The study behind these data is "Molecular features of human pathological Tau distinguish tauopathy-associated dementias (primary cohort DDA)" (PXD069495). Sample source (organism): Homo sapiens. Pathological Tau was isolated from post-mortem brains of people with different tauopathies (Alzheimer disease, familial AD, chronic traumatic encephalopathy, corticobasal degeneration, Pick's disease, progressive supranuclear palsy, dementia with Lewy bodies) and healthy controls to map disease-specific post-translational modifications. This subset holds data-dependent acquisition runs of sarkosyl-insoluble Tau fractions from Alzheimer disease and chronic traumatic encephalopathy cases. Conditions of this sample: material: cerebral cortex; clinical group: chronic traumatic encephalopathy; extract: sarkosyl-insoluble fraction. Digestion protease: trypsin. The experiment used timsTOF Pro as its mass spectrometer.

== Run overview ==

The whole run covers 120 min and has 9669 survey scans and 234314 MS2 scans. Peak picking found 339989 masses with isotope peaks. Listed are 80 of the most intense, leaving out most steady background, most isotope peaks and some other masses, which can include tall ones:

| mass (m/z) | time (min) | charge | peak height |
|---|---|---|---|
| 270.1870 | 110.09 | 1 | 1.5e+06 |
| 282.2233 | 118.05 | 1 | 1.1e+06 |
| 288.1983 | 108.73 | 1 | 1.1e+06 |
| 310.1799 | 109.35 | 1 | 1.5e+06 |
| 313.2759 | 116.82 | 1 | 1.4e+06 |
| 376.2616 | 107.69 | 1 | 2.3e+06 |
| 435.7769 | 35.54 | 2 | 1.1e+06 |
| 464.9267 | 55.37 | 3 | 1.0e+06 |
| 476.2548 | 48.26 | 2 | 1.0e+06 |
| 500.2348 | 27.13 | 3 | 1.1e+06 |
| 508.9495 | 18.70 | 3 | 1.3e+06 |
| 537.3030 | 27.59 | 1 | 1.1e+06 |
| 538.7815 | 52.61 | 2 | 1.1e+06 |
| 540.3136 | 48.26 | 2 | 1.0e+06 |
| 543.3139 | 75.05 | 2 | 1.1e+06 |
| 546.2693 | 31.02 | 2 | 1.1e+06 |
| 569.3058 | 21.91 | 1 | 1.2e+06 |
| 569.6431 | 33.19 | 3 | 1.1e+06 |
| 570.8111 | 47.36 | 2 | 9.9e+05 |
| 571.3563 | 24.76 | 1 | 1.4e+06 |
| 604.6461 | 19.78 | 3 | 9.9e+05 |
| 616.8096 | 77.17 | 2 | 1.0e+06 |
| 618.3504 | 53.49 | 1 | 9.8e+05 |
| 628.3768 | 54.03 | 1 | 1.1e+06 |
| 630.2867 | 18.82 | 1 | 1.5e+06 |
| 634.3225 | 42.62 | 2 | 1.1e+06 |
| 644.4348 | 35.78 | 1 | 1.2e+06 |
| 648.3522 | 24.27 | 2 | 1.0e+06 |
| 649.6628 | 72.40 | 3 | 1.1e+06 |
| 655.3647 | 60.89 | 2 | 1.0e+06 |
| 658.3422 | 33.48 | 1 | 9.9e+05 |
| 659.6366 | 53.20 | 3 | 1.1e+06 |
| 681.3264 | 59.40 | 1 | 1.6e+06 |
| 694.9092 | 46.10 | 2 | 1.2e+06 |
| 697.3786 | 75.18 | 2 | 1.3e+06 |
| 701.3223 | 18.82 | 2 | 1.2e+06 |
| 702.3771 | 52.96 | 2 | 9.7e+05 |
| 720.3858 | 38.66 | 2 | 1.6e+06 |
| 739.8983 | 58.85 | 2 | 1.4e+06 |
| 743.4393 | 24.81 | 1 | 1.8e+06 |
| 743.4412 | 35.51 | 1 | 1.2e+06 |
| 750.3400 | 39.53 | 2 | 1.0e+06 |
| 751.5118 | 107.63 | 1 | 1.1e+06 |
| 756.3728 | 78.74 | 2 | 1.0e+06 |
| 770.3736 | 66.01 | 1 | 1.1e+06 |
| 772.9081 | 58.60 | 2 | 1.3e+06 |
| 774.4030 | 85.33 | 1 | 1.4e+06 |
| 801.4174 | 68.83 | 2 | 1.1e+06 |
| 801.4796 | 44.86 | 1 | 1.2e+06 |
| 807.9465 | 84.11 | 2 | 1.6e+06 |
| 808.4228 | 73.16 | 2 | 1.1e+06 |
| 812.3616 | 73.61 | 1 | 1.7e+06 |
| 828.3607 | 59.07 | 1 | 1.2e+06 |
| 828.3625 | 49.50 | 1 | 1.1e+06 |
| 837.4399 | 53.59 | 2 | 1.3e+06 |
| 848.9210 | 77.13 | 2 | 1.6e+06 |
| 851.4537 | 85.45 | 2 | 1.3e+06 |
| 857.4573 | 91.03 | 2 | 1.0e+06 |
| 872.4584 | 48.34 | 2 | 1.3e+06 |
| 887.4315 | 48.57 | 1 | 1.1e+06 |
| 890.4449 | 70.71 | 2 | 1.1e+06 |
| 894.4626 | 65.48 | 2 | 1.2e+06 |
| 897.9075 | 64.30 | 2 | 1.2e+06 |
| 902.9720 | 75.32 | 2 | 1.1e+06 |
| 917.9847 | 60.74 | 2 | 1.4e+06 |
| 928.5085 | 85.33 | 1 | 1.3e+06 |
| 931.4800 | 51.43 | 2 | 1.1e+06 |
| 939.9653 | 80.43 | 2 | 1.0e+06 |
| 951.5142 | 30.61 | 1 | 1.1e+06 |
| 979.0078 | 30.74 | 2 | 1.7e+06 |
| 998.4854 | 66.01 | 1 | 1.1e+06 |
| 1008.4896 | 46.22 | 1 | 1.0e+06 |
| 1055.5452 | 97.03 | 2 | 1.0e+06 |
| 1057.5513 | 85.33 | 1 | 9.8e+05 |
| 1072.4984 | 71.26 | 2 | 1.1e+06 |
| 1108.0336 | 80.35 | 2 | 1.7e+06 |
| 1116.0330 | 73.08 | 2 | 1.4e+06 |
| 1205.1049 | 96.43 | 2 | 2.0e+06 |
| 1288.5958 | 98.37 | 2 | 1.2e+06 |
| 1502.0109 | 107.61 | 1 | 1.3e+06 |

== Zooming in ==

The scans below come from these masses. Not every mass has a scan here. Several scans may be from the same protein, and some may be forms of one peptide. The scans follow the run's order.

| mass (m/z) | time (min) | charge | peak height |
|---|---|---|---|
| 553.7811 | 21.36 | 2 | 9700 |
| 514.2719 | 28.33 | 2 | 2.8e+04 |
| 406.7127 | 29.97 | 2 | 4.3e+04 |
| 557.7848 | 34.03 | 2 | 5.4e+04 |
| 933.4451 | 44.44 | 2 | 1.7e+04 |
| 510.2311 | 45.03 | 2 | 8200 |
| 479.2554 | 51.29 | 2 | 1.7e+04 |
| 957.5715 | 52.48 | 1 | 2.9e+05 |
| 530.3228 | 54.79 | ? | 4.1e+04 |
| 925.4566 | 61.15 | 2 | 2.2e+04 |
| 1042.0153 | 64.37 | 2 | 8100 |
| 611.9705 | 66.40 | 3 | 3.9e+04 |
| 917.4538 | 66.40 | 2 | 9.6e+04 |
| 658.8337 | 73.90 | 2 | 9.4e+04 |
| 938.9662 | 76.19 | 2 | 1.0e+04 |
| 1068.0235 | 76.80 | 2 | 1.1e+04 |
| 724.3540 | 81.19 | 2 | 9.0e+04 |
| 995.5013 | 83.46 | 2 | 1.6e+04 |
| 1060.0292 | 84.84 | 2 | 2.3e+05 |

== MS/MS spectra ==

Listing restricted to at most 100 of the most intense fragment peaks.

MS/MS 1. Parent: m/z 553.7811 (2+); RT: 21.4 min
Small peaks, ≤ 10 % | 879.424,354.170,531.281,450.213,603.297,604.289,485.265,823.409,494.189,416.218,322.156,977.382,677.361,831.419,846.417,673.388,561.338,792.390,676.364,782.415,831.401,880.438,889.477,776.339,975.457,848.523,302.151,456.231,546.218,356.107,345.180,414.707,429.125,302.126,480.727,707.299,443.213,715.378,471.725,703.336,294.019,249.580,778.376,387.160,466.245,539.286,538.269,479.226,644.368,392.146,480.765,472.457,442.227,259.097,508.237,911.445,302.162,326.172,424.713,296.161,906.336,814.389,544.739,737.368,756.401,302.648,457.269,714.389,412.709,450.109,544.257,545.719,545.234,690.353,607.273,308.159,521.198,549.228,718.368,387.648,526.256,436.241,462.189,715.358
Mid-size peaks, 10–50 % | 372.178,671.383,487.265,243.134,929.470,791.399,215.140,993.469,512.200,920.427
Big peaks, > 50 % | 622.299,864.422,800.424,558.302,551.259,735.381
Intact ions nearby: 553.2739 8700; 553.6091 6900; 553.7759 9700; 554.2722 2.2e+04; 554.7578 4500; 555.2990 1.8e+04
Candidate peptides:
  LEEIATQM(ox)R	99%
Peaks accounted for: 215.140 [a2], 243.134 [b2], 302.648 [y5-18^2], 322.156 [y2], 354.170 [b3-18], 372.178 [b3], 443.213 [int EEIA], 450.213 [y3], 457.269 [a4], 485.265 [b4], 487.265 [y4-64], 551.259 [y4], 558.302 [y5-64], 604.289 [y5-18], 622.299 [y5], 671.383 [y6-64], 718.368 [y6-17], 735.381 [y6], 800.424 [y7-64], 846.417 [y7-18], 864.422 [y7], 929.470 [y8-64], 975.457 [y8-18], 993.469 [y8]

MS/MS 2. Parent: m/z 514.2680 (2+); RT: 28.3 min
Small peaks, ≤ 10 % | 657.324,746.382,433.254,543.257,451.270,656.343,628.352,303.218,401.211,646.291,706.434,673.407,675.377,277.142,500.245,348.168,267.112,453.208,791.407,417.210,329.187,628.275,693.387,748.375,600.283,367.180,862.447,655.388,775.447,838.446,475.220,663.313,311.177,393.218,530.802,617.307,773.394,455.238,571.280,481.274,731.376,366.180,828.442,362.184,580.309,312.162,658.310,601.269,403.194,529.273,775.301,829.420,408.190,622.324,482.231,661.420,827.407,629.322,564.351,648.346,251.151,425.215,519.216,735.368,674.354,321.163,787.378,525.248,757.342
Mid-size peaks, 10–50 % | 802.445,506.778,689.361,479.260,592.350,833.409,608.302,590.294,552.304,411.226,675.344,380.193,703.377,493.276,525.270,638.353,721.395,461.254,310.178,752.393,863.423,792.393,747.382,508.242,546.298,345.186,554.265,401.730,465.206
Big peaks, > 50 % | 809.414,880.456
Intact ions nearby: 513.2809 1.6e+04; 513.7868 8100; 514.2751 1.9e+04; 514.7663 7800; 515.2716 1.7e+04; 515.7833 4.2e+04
Candidate peptides:
  FAGNLNTYK	99%
Peaks accounted for: 310.178 [y2], 393.218 [y3-18], 411.226 [y3], 508.242 [y4-17], 525.270 [y4], 600.283 [b6-17], 617.307 [b6], 638.353 [y5], 735.368 [y6-17], 752.393 [y6], 791.407 [y7-18], 792.393 [y7-17], 809.414 [y7], 862.447 [y8-18], 863.423 [y8-17], 880.456 [y8]

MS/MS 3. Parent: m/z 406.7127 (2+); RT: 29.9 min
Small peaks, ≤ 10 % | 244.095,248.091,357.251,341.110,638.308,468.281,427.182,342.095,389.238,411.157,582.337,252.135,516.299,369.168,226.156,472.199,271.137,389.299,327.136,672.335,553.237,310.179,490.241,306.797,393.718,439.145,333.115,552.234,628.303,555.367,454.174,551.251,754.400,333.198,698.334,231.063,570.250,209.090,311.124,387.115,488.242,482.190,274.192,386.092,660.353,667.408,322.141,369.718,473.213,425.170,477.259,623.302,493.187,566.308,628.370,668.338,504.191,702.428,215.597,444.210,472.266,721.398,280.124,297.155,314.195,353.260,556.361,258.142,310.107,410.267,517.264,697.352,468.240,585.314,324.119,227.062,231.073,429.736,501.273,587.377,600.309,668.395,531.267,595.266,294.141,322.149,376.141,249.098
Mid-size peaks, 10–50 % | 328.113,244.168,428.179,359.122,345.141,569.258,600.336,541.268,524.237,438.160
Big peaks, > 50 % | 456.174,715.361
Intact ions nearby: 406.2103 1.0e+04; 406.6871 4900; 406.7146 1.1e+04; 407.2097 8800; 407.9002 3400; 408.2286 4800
Candidate peptides:
  PDDQIPK	95%
Peaks accounted for: 226.156 [y2-18], 231.063 [int DD], 244.095 [int DQ], 244.168 [y2], 310.107 [b3-18], 328.113 [b3], 357.251 [y3], 359.122 [int DDQ], 428.179 [a4], 438.160 [b4-18], 439.145 [b4-17], 456.174 [b4], 468.281 [y4-17], 551.251 [b5-18], 552.234 [b5-17], 569.258 [b5], 600.336 [y5], 697.352 [y6-18], 698.334 [y6-17], 715.361 [y6]

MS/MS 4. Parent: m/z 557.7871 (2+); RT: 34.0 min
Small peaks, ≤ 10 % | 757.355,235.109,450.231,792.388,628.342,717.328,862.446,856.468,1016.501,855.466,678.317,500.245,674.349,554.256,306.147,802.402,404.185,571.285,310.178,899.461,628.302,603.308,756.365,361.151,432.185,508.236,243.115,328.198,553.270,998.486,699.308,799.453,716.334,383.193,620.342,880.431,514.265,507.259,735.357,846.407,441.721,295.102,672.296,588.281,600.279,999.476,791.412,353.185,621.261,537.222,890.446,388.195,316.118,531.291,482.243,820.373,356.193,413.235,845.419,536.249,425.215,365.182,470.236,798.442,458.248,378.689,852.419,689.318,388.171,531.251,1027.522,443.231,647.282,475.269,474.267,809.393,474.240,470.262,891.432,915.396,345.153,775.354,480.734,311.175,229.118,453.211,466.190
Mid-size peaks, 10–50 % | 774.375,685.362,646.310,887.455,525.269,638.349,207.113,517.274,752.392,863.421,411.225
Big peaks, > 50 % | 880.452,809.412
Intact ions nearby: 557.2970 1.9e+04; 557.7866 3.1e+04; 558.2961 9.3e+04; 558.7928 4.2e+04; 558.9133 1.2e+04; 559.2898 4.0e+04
Against scan 2, the neutral mass is about 87.04 Da heavier. Recurring here: scan 2's y2, y3, y4, y5, y6, y7 and y8.
Candidate peptides:
  SFAGNLNTYK	99%
Peaks accounted for: 207.113 [a2], 235.109 [b2], 306.147 [b3], 310.178 [y2], 345.153 [b4-18], 356.193 [int AGNL], 411.225 [y3], 507.259 [y4-18], 508.236 [y4-17], 514.265 [y9^2], 525.269 [y4], 620.342 [y5-18], 638.349 [y5], 735.357 [y6-17], 752.392 [y6], 791.412 [y7-18], 792.388 [y7-17], 809.412 [y7], 862.446 [y8-18], 863.421 [y8-17], 880.452 [y8], 1027.522 [y9]
Probably mixed in: VELQELNDR, 2+, precursor 558.29. Ions: 229.118 [b2], 470.262 [b4], 517.274 [y4], 774.375 [y6], 887.455 [y7], 1016.501 [y8]

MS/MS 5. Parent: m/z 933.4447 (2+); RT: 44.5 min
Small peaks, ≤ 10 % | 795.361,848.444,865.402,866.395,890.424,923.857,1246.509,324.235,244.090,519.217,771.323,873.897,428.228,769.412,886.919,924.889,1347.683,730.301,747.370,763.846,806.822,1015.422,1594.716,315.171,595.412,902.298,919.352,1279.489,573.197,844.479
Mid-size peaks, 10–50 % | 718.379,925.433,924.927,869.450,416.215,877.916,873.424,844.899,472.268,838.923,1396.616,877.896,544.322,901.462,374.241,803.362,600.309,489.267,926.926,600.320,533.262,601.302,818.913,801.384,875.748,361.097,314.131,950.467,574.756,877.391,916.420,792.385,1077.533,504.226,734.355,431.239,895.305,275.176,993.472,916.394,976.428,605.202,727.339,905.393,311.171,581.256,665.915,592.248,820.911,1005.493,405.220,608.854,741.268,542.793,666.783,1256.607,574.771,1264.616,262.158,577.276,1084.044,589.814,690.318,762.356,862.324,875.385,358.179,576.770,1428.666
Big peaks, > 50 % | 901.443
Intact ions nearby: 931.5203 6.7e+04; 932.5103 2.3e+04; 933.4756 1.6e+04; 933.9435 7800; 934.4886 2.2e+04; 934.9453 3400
Candidate peptides:
  LPLM(ox)EC(pam)VQM(ox)TQDVQK	90%
Peaks accounted for: 275.176 [y2], 374.241 [y3], 489.267 [y4], 600.309 [b5], 718.379 [y6], 865.402 [y7], 873.424 [b7], 901.443 [precursor-64^2], 924.927 [precursor-17^2], 925.433 [precursor-17^2 iso1], 993.472 [y8]

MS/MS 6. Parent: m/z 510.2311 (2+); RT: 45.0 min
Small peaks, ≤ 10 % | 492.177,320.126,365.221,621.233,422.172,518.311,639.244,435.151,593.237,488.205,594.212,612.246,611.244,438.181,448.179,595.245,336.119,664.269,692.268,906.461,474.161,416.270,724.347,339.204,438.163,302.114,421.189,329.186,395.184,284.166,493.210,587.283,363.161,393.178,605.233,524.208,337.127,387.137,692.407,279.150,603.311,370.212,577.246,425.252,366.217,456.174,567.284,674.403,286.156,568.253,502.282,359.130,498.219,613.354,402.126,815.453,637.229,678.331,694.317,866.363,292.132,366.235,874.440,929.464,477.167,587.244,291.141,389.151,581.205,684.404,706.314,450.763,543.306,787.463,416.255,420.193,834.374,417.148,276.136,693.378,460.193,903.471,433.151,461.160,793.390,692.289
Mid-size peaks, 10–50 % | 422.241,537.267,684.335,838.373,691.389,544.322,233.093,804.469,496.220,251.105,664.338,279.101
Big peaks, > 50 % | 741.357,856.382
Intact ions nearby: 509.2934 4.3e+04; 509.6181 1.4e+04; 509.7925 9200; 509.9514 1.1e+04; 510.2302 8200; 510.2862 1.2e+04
Candidate peptides:
  YDGFDGFAK	99%
Peaks accounted for: 251.105 [a2], 276.136 [int GFA], 279.101 [b2], 320.126 [int DGF], 336.119 [b3], 365.221 [y3], 422.241 [y4], 435.151 [int DGFD], 537.267 [y5], 637.229 [b6-18], 684.335 [y6], 741.357 [y7], 838.373 [y8-18], 856.382 [y8]

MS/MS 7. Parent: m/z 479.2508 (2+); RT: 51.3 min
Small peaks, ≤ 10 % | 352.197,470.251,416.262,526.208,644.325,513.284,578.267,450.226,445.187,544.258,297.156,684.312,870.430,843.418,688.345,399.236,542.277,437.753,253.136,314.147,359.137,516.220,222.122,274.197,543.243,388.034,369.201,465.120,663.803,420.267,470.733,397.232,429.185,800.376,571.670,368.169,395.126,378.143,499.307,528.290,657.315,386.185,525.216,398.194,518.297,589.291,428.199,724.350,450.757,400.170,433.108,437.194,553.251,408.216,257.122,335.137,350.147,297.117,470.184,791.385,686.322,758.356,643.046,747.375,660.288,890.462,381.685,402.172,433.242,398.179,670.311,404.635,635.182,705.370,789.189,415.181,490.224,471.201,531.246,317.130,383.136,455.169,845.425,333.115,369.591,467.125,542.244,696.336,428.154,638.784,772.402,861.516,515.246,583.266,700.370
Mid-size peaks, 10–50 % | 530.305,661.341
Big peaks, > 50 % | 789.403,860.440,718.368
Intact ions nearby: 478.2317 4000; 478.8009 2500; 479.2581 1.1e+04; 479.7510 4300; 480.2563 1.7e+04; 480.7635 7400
Candidate peptides:
  PAAGMNAAVR	99%
Peaks accounted for: 222.122 [b3-18], 297.156 [b4], 317.130 [int MNA], 399.236 [y4-17], 416.262 [y4], 428.199 [b5], 470.251 [precursor-18^2], 470.733 [precursor-17^2], 513.284 [y5-17], 525.216 [b6-17], 530.305 [y5], 542.244 [b6], 644.325 [y6-17], 661.341 [y6], 684.312 [b8], 718.368 [y7], 789.403 [y8], 843.418 [y9-17], 860.440 [y9]

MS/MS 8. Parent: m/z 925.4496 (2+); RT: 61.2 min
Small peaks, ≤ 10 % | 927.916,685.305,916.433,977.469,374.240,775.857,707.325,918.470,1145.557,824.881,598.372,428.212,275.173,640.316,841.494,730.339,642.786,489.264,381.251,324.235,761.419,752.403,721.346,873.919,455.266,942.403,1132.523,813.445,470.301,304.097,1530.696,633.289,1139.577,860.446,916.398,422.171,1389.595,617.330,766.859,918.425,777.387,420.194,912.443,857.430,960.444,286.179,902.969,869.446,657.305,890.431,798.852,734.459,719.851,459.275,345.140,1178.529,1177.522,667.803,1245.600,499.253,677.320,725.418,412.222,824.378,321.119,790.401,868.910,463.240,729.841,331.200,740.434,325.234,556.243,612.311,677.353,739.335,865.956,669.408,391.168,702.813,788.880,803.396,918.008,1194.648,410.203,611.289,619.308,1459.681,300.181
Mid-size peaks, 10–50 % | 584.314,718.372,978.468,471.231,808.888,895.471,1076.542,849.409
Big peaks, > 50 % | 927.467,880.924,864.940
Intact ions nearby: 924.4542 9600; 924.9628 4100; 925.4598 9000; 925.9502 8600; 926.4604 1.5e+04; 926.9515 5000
Against scan 5, this peptide measures about 15.99 Da lighter. Shared peaks include scan 5's y2, y3, y4 and y6. Moved by the same mass: scan 5's y7 to 849.409, y8 to 977.469.
Candidate peptides:
  LPLM(ox)EC(pam)VQMTQDVQK	90%
Peaks accounted for: 275.173 [y2], 374.240 [y3], 489.264 [y4], 617.330 [y5], 718.372 [y6], 849.409 [y7], 868.910 [y14^2], 916.433 [precursor-18^2], 960.444 [y8-17], 977.469 [y8], 1076.542 [y9], 1132.523 [b9]

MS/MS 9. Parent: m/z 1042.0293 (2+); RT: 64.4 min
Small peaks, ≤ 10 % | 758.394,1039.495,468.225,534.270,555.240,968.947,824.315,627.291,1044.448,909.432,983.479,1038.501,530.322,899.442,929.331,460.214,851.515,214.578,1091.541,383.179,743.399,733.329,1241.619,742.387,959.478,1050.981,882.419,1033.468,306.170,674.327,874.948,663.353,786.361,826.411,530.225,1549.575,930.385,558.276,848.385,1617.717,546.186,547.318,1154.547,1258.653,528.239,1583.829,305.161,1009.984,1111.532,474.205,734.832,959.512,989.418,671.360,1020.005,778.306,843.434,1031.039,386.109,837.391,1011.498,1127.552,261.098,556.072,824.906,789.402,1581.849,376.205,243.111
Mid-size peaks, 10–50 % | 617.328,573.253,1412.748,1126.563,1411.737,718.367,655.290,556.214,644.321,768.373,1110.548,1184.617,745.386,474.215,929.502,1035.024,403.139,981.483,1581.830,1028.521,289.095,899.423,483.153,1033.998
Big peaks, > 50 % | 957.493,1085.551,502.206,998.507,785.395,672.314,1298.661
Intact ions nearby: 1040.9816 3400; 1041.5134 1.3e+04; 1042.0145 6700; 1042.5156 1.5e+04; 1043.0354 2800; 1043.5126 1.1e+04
Candidate peptides:
  NC(pam)NVAVINVGAPAAGMNAAVR	99%
Peaks accounted for: 261.098 [a2], 289.095 [b2], 386.109 [b3-17], 403.139 [b3], 474.215 [a4], 502.206 [b4], 556.214 [b5-17], 644.321 [y6-17], 655.290 [b6-17], 672.314 [b6], 718.367 [y7], 768.373 [b7-17], 785.395 [b7], 789.402 [y8], 882.419 [b8-17], 899.442 [b8], 957.493 [y10], 981.483 [b9-17], 998.507 [b9], 1011.498 [y11-17], 1028.521 [y11], 1038.501 [b10-17], 1085.551 [y12], 1126.563 [b11], 1184.617 [y13], 1298.661 [y14], 1411.737 [y15], 1412.748 [y15 iso1], 1581.849 [y17]

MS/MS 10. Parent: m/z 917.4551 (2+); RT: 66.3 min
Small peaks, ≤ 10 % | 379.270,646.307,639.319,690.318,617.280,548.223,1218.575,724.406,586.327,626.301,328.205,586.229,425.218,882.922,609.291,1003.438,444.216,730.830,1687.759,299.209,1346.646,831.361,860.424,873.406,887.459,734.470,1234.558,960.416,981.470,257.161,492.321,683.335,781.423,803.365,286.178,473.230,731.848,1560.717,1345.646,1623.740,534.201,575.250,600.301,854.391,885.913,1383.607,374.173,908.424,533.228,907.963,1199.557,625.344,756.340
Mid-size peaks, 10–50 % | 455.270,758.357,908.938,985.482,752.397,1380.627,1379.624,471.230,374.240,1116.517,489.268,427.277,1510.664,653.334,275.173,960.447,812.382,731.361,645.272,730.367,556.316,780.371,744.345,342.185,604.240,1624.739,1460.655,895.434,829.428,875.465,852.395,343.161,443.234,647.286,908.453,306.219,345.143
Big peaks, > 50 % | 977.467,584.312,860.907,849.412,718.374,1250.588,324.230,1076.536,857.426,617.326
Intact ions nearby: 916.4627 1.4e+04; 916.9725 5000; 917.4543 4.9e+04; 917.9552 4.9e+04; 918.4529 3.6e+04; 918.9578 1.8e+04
Against scan 8, the neutral mass is about 15.99 Da lighter. The peaks in common include scan 8's y2, y3, y4, y5, y6, y7, y8 and y9. Moved by the same mass, divided by the ion's charge: that scan's b9 to 1116.517, y14^2 to 860.907.
Candidate peptides:
  LPLMEC(pam)VQMTQDVQK	99%
Peaks accounted for: 257.161 [y2-18], 275.173 [y2], 306.219 [b3-18], 324.230 [b3], 342.185 [int PLM], 343.161 [int QDV], 345.143 [int TQD], 374.173 [int LME], 374.240 [y3], 427.277 [a4], 455.270 [b4], 471.230 [int PLME], 489.268 [y4], 548.223 [int LMEC(pam)], 556.316 [a5], 584.312 [b5], 600.301 [y5-17], 617.280 [y10-17^2], 617.326 [y5], 645.272 [int PLMEC(pam)], 690.318 [y11^2], 718.374 [y6], 730.367 [a6], 744.345 [int PLMEC(pam)V], 758.357 [b6], 803.365 [y13-18^2], 812.382 [y13^2], 829.428 [a7], 849.412 [y7], 852.395 [y14-17^2], 857.426 [b7], 860.907 [y14^2], 908.453 [precursor-18^2], 908.938 [precursor-17^2], 960.447 [y8-17], 977.467 [y8], 985.482 [b8], 1076.536 [y9], 1116.517 [b9], 1199.557 [b10-18], 1250.588 [y10], 1345.646 [b11], 1346.646 [b11 iso1], 1379.624 [y11], 1380.627 [y11 iso1], 1460.655 [b12], 1510.664 [y12], 1623.740 [y13]

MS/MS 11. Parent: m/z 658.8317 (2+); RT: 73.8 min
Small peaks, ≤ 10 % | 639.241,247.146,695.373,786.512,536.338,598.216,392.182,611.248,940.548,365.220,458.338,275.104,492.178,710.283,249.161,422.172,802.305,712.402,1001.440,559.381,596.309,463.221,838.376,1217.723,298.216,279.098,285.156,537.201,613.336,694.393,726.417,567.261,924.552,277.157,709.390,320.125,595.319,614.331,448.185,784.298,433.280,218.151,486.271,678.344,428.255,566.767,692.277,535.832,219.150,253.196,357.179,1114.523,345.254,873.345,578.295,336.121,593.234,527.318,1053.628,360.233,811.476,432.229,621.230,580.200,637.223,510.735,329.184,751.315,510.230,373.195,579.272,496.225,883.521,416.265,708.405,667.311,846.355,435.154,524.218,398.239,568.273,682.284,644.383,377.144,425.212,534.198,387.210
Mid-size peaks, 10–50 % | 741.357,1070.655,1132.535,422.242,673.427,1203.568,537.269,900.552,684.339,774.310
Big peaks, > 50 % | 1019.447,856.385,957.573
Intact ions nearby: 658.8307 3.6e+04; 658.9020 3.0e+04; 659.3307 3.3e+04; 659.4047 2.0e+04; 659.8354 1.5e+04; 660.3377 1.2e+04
Relative to scan 6, the neutral mass is about 297.20 Da heavier. Recurring here: scan 6's y3, y4, y5, y6, y7 and y8.
Candidate peptides:
  LAIYDGFDGFAK	99%
Peaks accounted for: 218.151 [y2], 249.161 [int IY-28], 277.157 [int IY], 279.098 [int YD], 298.216 [b3], 320.125 [int DGF], 336.121 [int YDG], 365.220 [y3], 377.144 [int GFDG], 392.182 [int IYD], 422.242 [y4], 435.154 [int DGFD], 463.221 [int AIYD], 510.230 [y9^2], 510.735 [y9^2 iso1], 537.269 [y5], 566.767 [y10^2], 667.311 [y6-17], 684.339 [y6], 741.357 [y7], 838.376 [y8-18], 856.385 [y8], 1001.440 [y9-18], 1019.447 [y9], 1114.523 [y10-18], 1132.535 [y10], 1203.568 [y11]

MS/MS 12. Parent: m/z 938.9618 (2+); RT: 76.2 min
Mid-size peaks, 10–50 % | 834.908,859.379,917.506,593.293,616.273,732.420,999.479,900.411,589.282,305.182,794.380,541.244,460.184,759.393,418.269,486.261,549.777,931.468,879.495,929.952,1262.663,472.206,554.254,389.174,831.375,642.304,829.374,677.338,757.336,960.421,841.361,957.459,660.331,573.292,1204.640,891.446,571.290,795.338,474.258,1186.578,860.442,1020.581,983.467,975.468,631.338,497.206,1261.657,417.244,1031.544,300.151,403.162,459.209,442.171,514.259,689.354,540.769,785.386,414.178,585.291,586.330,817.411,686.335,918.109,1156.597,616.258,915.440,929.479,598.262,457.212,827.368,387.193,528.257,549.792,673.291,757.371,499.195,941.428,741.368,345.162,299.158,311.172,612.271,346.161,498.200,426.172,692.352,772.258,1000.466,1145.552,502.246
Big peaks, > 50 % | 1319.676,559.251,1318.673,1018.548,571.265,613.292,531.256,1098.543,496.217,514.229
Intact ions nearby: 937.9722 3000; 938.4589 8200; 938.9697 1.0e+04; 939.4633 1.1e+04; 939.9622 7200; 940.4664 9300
Candidate peptides:
  GWTDVGGWTGQGGSILGTK	99%
Peaks accounted for: 305.182 [y3], 345.162 [b3], 403.162 [int WTD], 418.269 [y4], 442.171 [b4-18], 460.184 [b4], 531.256 [a5], 541.244 [b5-18], 559.251 [b5], 598.262 [b6-18], 616.273 [b6], 631.338 [y13^2], 673.291 [b7], 732.420 [y8], 817.411 [y17^2], 831.375 [a8], 841.361 [b8-18], 859.379 [b8], 917.506 [y10], 929.952 [precursor-18^2], 960.421 [b9], 1018.548 [y11], 1204.640 [y12], 1261.657 [y13], 1262.663 [y13 iso1], 1318.673 [y14], 1319.676 [y14 iso1]

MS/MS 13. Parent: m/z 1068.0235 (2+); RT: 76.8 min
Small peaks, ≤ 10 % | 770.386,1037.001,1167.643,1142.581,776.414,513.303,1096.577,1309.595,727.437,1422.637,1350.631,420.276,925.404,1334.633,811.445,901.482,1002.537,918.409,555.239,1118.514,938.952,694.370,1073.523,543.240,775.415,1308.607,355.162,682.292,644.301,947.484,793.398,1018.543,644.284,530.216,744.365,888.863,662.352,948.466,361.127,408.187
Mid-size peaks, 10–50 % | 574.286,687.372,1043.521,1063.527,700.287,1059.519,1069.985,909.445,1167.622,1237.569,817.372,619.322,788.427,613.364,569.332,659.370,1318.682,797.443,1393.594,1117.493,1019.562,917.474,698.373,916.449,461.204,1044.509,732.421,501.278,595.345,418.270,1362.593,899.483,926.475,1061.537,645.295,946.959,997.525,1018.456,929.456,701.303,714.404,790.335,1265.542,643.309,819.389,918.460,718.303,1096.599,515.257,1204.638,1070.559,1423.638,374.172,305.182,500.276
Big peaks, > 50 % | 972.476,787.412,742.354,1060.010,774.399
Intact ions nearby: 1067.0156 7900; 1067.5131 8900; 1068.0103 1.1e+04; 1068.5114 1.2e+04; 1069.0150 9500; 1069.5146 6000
Candidate peptides:
  EIGW(ox)TDVGGWTGQGGSILGTK	35%
  other	65%
Peaks accounted for: 305.182 [y3], 418.270 [y4], 700.287 [b6-18], 714.404 [y8-18], 718.303 [b6], 732.421 [y8], 817.372 [b7], 899.483 [y10-18], 909.445 [y18-18^2], 918.460 [y18^2], 946.959 [y19^2], 1018.543 [y11], 1059.519 [precursor-17^2], 1117.493 [b10], 1204.638 [y12], 1318.682 [y14]

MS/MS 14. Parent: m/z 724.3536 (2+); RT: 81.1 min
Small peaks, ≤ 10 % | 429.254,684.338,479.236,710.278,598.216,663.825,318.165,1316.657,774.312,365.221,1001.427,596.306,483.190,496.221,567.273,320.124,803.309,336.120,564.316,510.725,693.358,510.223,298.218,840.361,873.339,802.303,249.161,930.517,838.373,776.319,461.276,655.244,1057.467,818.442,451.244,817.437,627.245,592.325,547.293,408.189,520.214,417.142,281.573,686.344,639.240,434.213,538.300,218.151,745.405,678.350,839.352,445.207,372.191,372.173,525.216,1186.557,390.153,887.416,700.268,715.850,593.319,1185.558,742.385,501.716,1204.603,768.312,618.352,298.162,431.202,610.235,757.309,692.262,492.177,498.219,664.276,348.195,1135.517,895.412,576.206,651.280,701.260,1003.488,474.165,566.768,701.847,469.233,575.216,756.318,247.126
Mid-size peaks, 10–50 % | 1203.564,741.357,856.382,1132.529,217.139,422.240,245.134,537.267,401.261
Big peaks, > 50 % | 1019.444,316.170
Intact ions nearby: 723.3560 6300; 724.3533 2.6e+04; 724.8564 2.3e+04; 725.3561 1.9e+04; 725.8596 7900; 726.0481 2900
Relative to scan 11, the neutral mass is about 131.04 Da heavier. The peaks in common include that scan's y6, y7, y8, y9, y9^2, y10, y10^2 and y11. Shifted by that mass: that scan's b3 to 429.254 (b4 here).
Candidate peptides:
  MLAIYDGFDGFAK	99%
Peaks accounted for: 217.139 [a2], 218.151 [y2], 245.134 [b2], 298.162 [b3-18], 316.170 [b3], 320.124 [int DGF], 336.120 [int YDG], 348.195 [y3-17], 365.221 [y3], 401.261 [a4], 422.240 [y4], 429.254 [b4], 461.276 [int LAIY], 483.190 [int YDGF], 501.716 [y9-17^2], 510.223 [y9^2], 510.725 [y9^2 iso1], 537.267 [y5], 566.768 [y10^2], 592.325 [b5], 684.338 [y6], 715.850 [precursor-17^2], 741.357 [y7], 838.373 [y8-18], 839.352 [y8-17], 856.382 [y8], 1001.427 [y9-18], 1019.444 [y9], 1132.529 [y10], 1185.558 [y11-18], 1186.557 [y11-17], 1203.564 [y11], 1316.657 [y12]

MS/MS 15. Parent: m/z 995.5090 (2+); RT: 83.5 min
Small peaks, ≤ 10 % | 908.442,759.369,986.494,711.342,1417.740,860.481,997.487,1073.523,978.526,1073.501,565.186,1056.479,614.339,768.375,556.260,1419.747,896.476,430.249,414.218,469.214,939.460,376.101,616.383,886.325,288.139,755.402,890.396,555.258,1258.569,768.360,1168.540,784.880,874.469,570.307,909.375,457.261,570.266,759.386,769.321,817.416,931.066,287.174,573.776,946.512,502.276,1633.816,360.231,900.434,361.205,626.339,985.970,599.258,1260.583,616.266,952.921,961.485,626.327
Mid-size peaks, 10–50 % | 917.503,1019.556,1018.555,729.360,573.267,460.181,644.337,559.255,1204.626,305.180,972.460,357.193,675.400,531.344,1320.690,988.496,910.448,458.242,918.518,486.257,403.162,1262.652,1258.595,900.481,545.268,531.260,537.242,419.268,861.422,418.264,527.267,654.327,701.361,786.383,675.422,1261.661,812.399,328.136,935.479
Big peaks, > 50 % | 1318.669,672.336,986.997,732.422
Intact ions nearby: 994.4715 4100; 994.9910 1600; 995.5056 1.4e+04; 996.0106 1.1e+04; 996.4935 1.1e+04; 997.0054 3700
Compared with scan 12, this peptide measures about 113.09 Da heavier. Recurring here: that scan's y4, y8, y10, y11, y12, y13, y14 and y17^2. Moved by the same mass: scan 12's b4 to 573.267 (b5 here), b5 to 672.336 (b6 here), b6 to 729.360 (b7 here), b7 to 786.383 (b8 here), b8 to 972.460 (b9 here).
Candidate peptides:
  IGWTDVGGWTGQGGSILGTK	99%
Peaks accounted for: 287.174 [y3-18], 305.180 [y3], 357.193 [b3], 403.162 [int WTD], 418.264 [y4], 458.242 [b4], 460.181 [int GWTD], 531.344 [y5], 545.268 [a5], 555.258 [b5-18], 573.267 [b5], 644.337 [a6], 654.327 [b6-18], 672.336 [b6], 675.400 [y7], 701.361 [a7], 711.342 [b7-18], 729.360 [b7], 732.422 [y8], 768.375 [b8-18], 786.383 [b8], 817.416 [y17^2], 860.481 [y9], 900.481 [y10-17], 910.448 [y18^2], 917.503 [y10], 972.460 [b9], 986.494 [precursor-18^2], 986.997 [precursor-17^2], 1018.555 [y11], 1019.556 [y11 iso1], 1073.501 [b10], 1204.626 [y12], 1258.595 [b12], 1261.661 [y13], 1318.669 [y14], 1417.740 [y15], 1633.816 [y17]

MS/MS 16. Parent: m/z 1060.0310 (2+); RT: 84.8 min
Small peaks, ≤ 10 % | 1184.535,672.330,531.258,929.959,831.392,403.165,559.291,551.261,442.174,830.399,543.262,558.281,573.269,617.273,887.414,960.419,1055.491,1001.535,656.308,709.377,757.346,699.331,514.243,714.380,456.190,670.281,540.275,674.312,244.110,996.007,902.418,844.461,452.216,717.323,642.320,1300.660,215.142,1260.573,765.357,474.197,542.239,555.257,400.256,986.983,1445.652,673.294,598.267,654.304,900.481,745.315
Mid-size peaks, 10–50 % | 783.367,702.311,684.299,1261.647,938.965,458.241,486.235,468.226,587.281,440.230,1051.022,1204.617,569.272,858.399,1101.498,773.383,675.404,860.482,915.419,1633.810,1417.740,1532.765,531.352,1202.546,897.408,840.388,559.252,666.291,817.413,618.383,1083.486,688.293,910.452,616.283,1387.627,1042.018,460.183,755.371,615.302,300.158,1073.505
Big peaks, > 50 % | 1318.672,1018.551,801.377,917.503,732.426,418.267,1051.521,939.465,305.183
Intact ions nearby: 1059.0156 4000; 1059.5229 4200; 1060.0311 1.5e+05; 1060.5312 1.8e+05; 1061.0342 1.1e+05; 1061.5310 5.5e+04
Relative to scan 15, this peptide measures about 129.04 Da heavier. The peaks in common include scan 15's y10, y11, y13, y14, y15, y17, y17^2 and y18^2. Shifted by that mass: that scan's b3 to 486.235 (b4 here), b4 to 587.281 (b5 here), b5 to 702.311 (b6 here), b6 to 801.377 (b7 here), b7 to 858.399 (b8 here).
Candidate peptides:
  EIGWTDVGGWTGQGGSILGTK	99%
Peaks accounted for: 215.142 [a2], 244.110 [int GW], 300.158 [b3], 305.183 [y3], 400.256 [y4-18], 418.267 [y4], 458.241 [a4], 460.183 [int GWTD], 468.226 [b4-18], 486.235 [b4], 531.352 [y5], 559.291 [a5], 569.272 [b5-18], 587.281 [b5], 618.383 [y6], 674.312 [a6], 675.404 [y7], 684.299 [b6-18], 702.311 [b6], 709.377 [y15^2], 732.426 [y8], 773.383 [a7], 783.367 [b7-18], 801.377 [b7], 817.413 [y17^2], 830.399 [a8], 840.388 [b8-18], 858.399 [b8], 860.482 [y9], 897.408 [b9-18], 900.481 [y10-17], 910.452 [y18^2], 915.419 [b9], 917.503 [y10], 929.959 [y19-18^2], 938.965 [y19^2], 939.465 [y19^2 iso1], 986.983 [y20-17^2], 1001.535 [y11-17], 1018.551 [y11], 1051.022 [precursor-18^2], 1051.521 [precursor-17^2], 1073.505 [a10], 1083.486 [b10-18], 1101.498 [b10], 1184.535 [b11-18], 1202.546 [b11], 1261.647 [y13], 1300.660 [y14-18], 1318.672 [y14], 1387.627 [b13], 1417.740 [y15], 1532.765 [y16], 1633.810 [y17]

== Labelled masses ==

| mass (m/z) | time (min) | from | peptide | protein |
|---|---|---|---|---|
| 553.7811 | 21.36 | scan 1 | LEEIATQM(ox)R | PFKP |
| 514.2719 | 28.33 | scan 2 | FAGNLNTYK | PFKP |
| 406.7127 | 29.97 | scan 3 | PDDQIPK | PFKP |
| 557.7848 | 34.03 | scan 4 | SFAGNLNTYK | PFKP |
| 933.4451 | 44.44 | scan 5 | LPLM(ox)EC(pam)VQM(ox)TQDVQK | PFKP |
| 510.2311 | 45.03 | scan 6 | YDGFDGFAK | PFKP |
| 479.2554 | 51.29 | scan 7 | PAAGMNAAVR | PFKP (or a close relative) |
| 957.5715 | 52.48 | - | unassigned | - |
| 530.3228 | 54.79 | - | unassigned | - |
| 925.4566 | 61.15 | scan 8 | LPLM(ox)EC(pam)VQMTQDVQK | PFKP |
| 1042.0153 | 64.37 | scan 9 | NC(pam)NVAVINVGAPAAGMNAAVR | PFKP |
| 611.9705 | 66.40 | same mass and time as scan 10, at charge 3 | LPLMEC(pam)VQMTQDVQK | PFKP |
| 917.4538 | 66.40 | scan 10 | LPLMEC(pam)VQMTQDVQK | PFKP |
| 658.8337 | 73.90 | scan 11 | LAIYDGFDGFAK | PFKP |
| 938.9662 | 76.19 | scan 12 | GWTDVGGWTGQGGSILGTK | PFKP |
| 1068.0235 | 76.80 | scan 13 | EIGW(ox)TDVGGWTGQGGSILGTK (only a guess) | PFKP, if the peptide is right |
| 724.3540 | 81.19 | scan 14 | MLAIYDGFDGFAK | PFKP |
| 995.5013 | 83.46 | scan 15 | IGWTDVGGWTGQGGSILGTK | PFKP |
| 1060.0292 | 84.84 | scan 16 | EIGWTDVGGWTGQGGSILGTK | PFKP |

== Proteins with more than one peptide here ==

- Scans 1, 2, 3, 4, 5, 6, 7, 8, 9, 10, 11, 12, 14, 15 and 16: 13 peptides of ATP-dependent 6-phosphofructokinase, platelet type (PFKP, Q01813). These scans cover residues 355-369, 386-395, 402-408, 410-430, 443-455, 460-480 and 488-496 of its 784 residues. 1 of the peptides could also come from a close relative. Scan 13 may belong here too.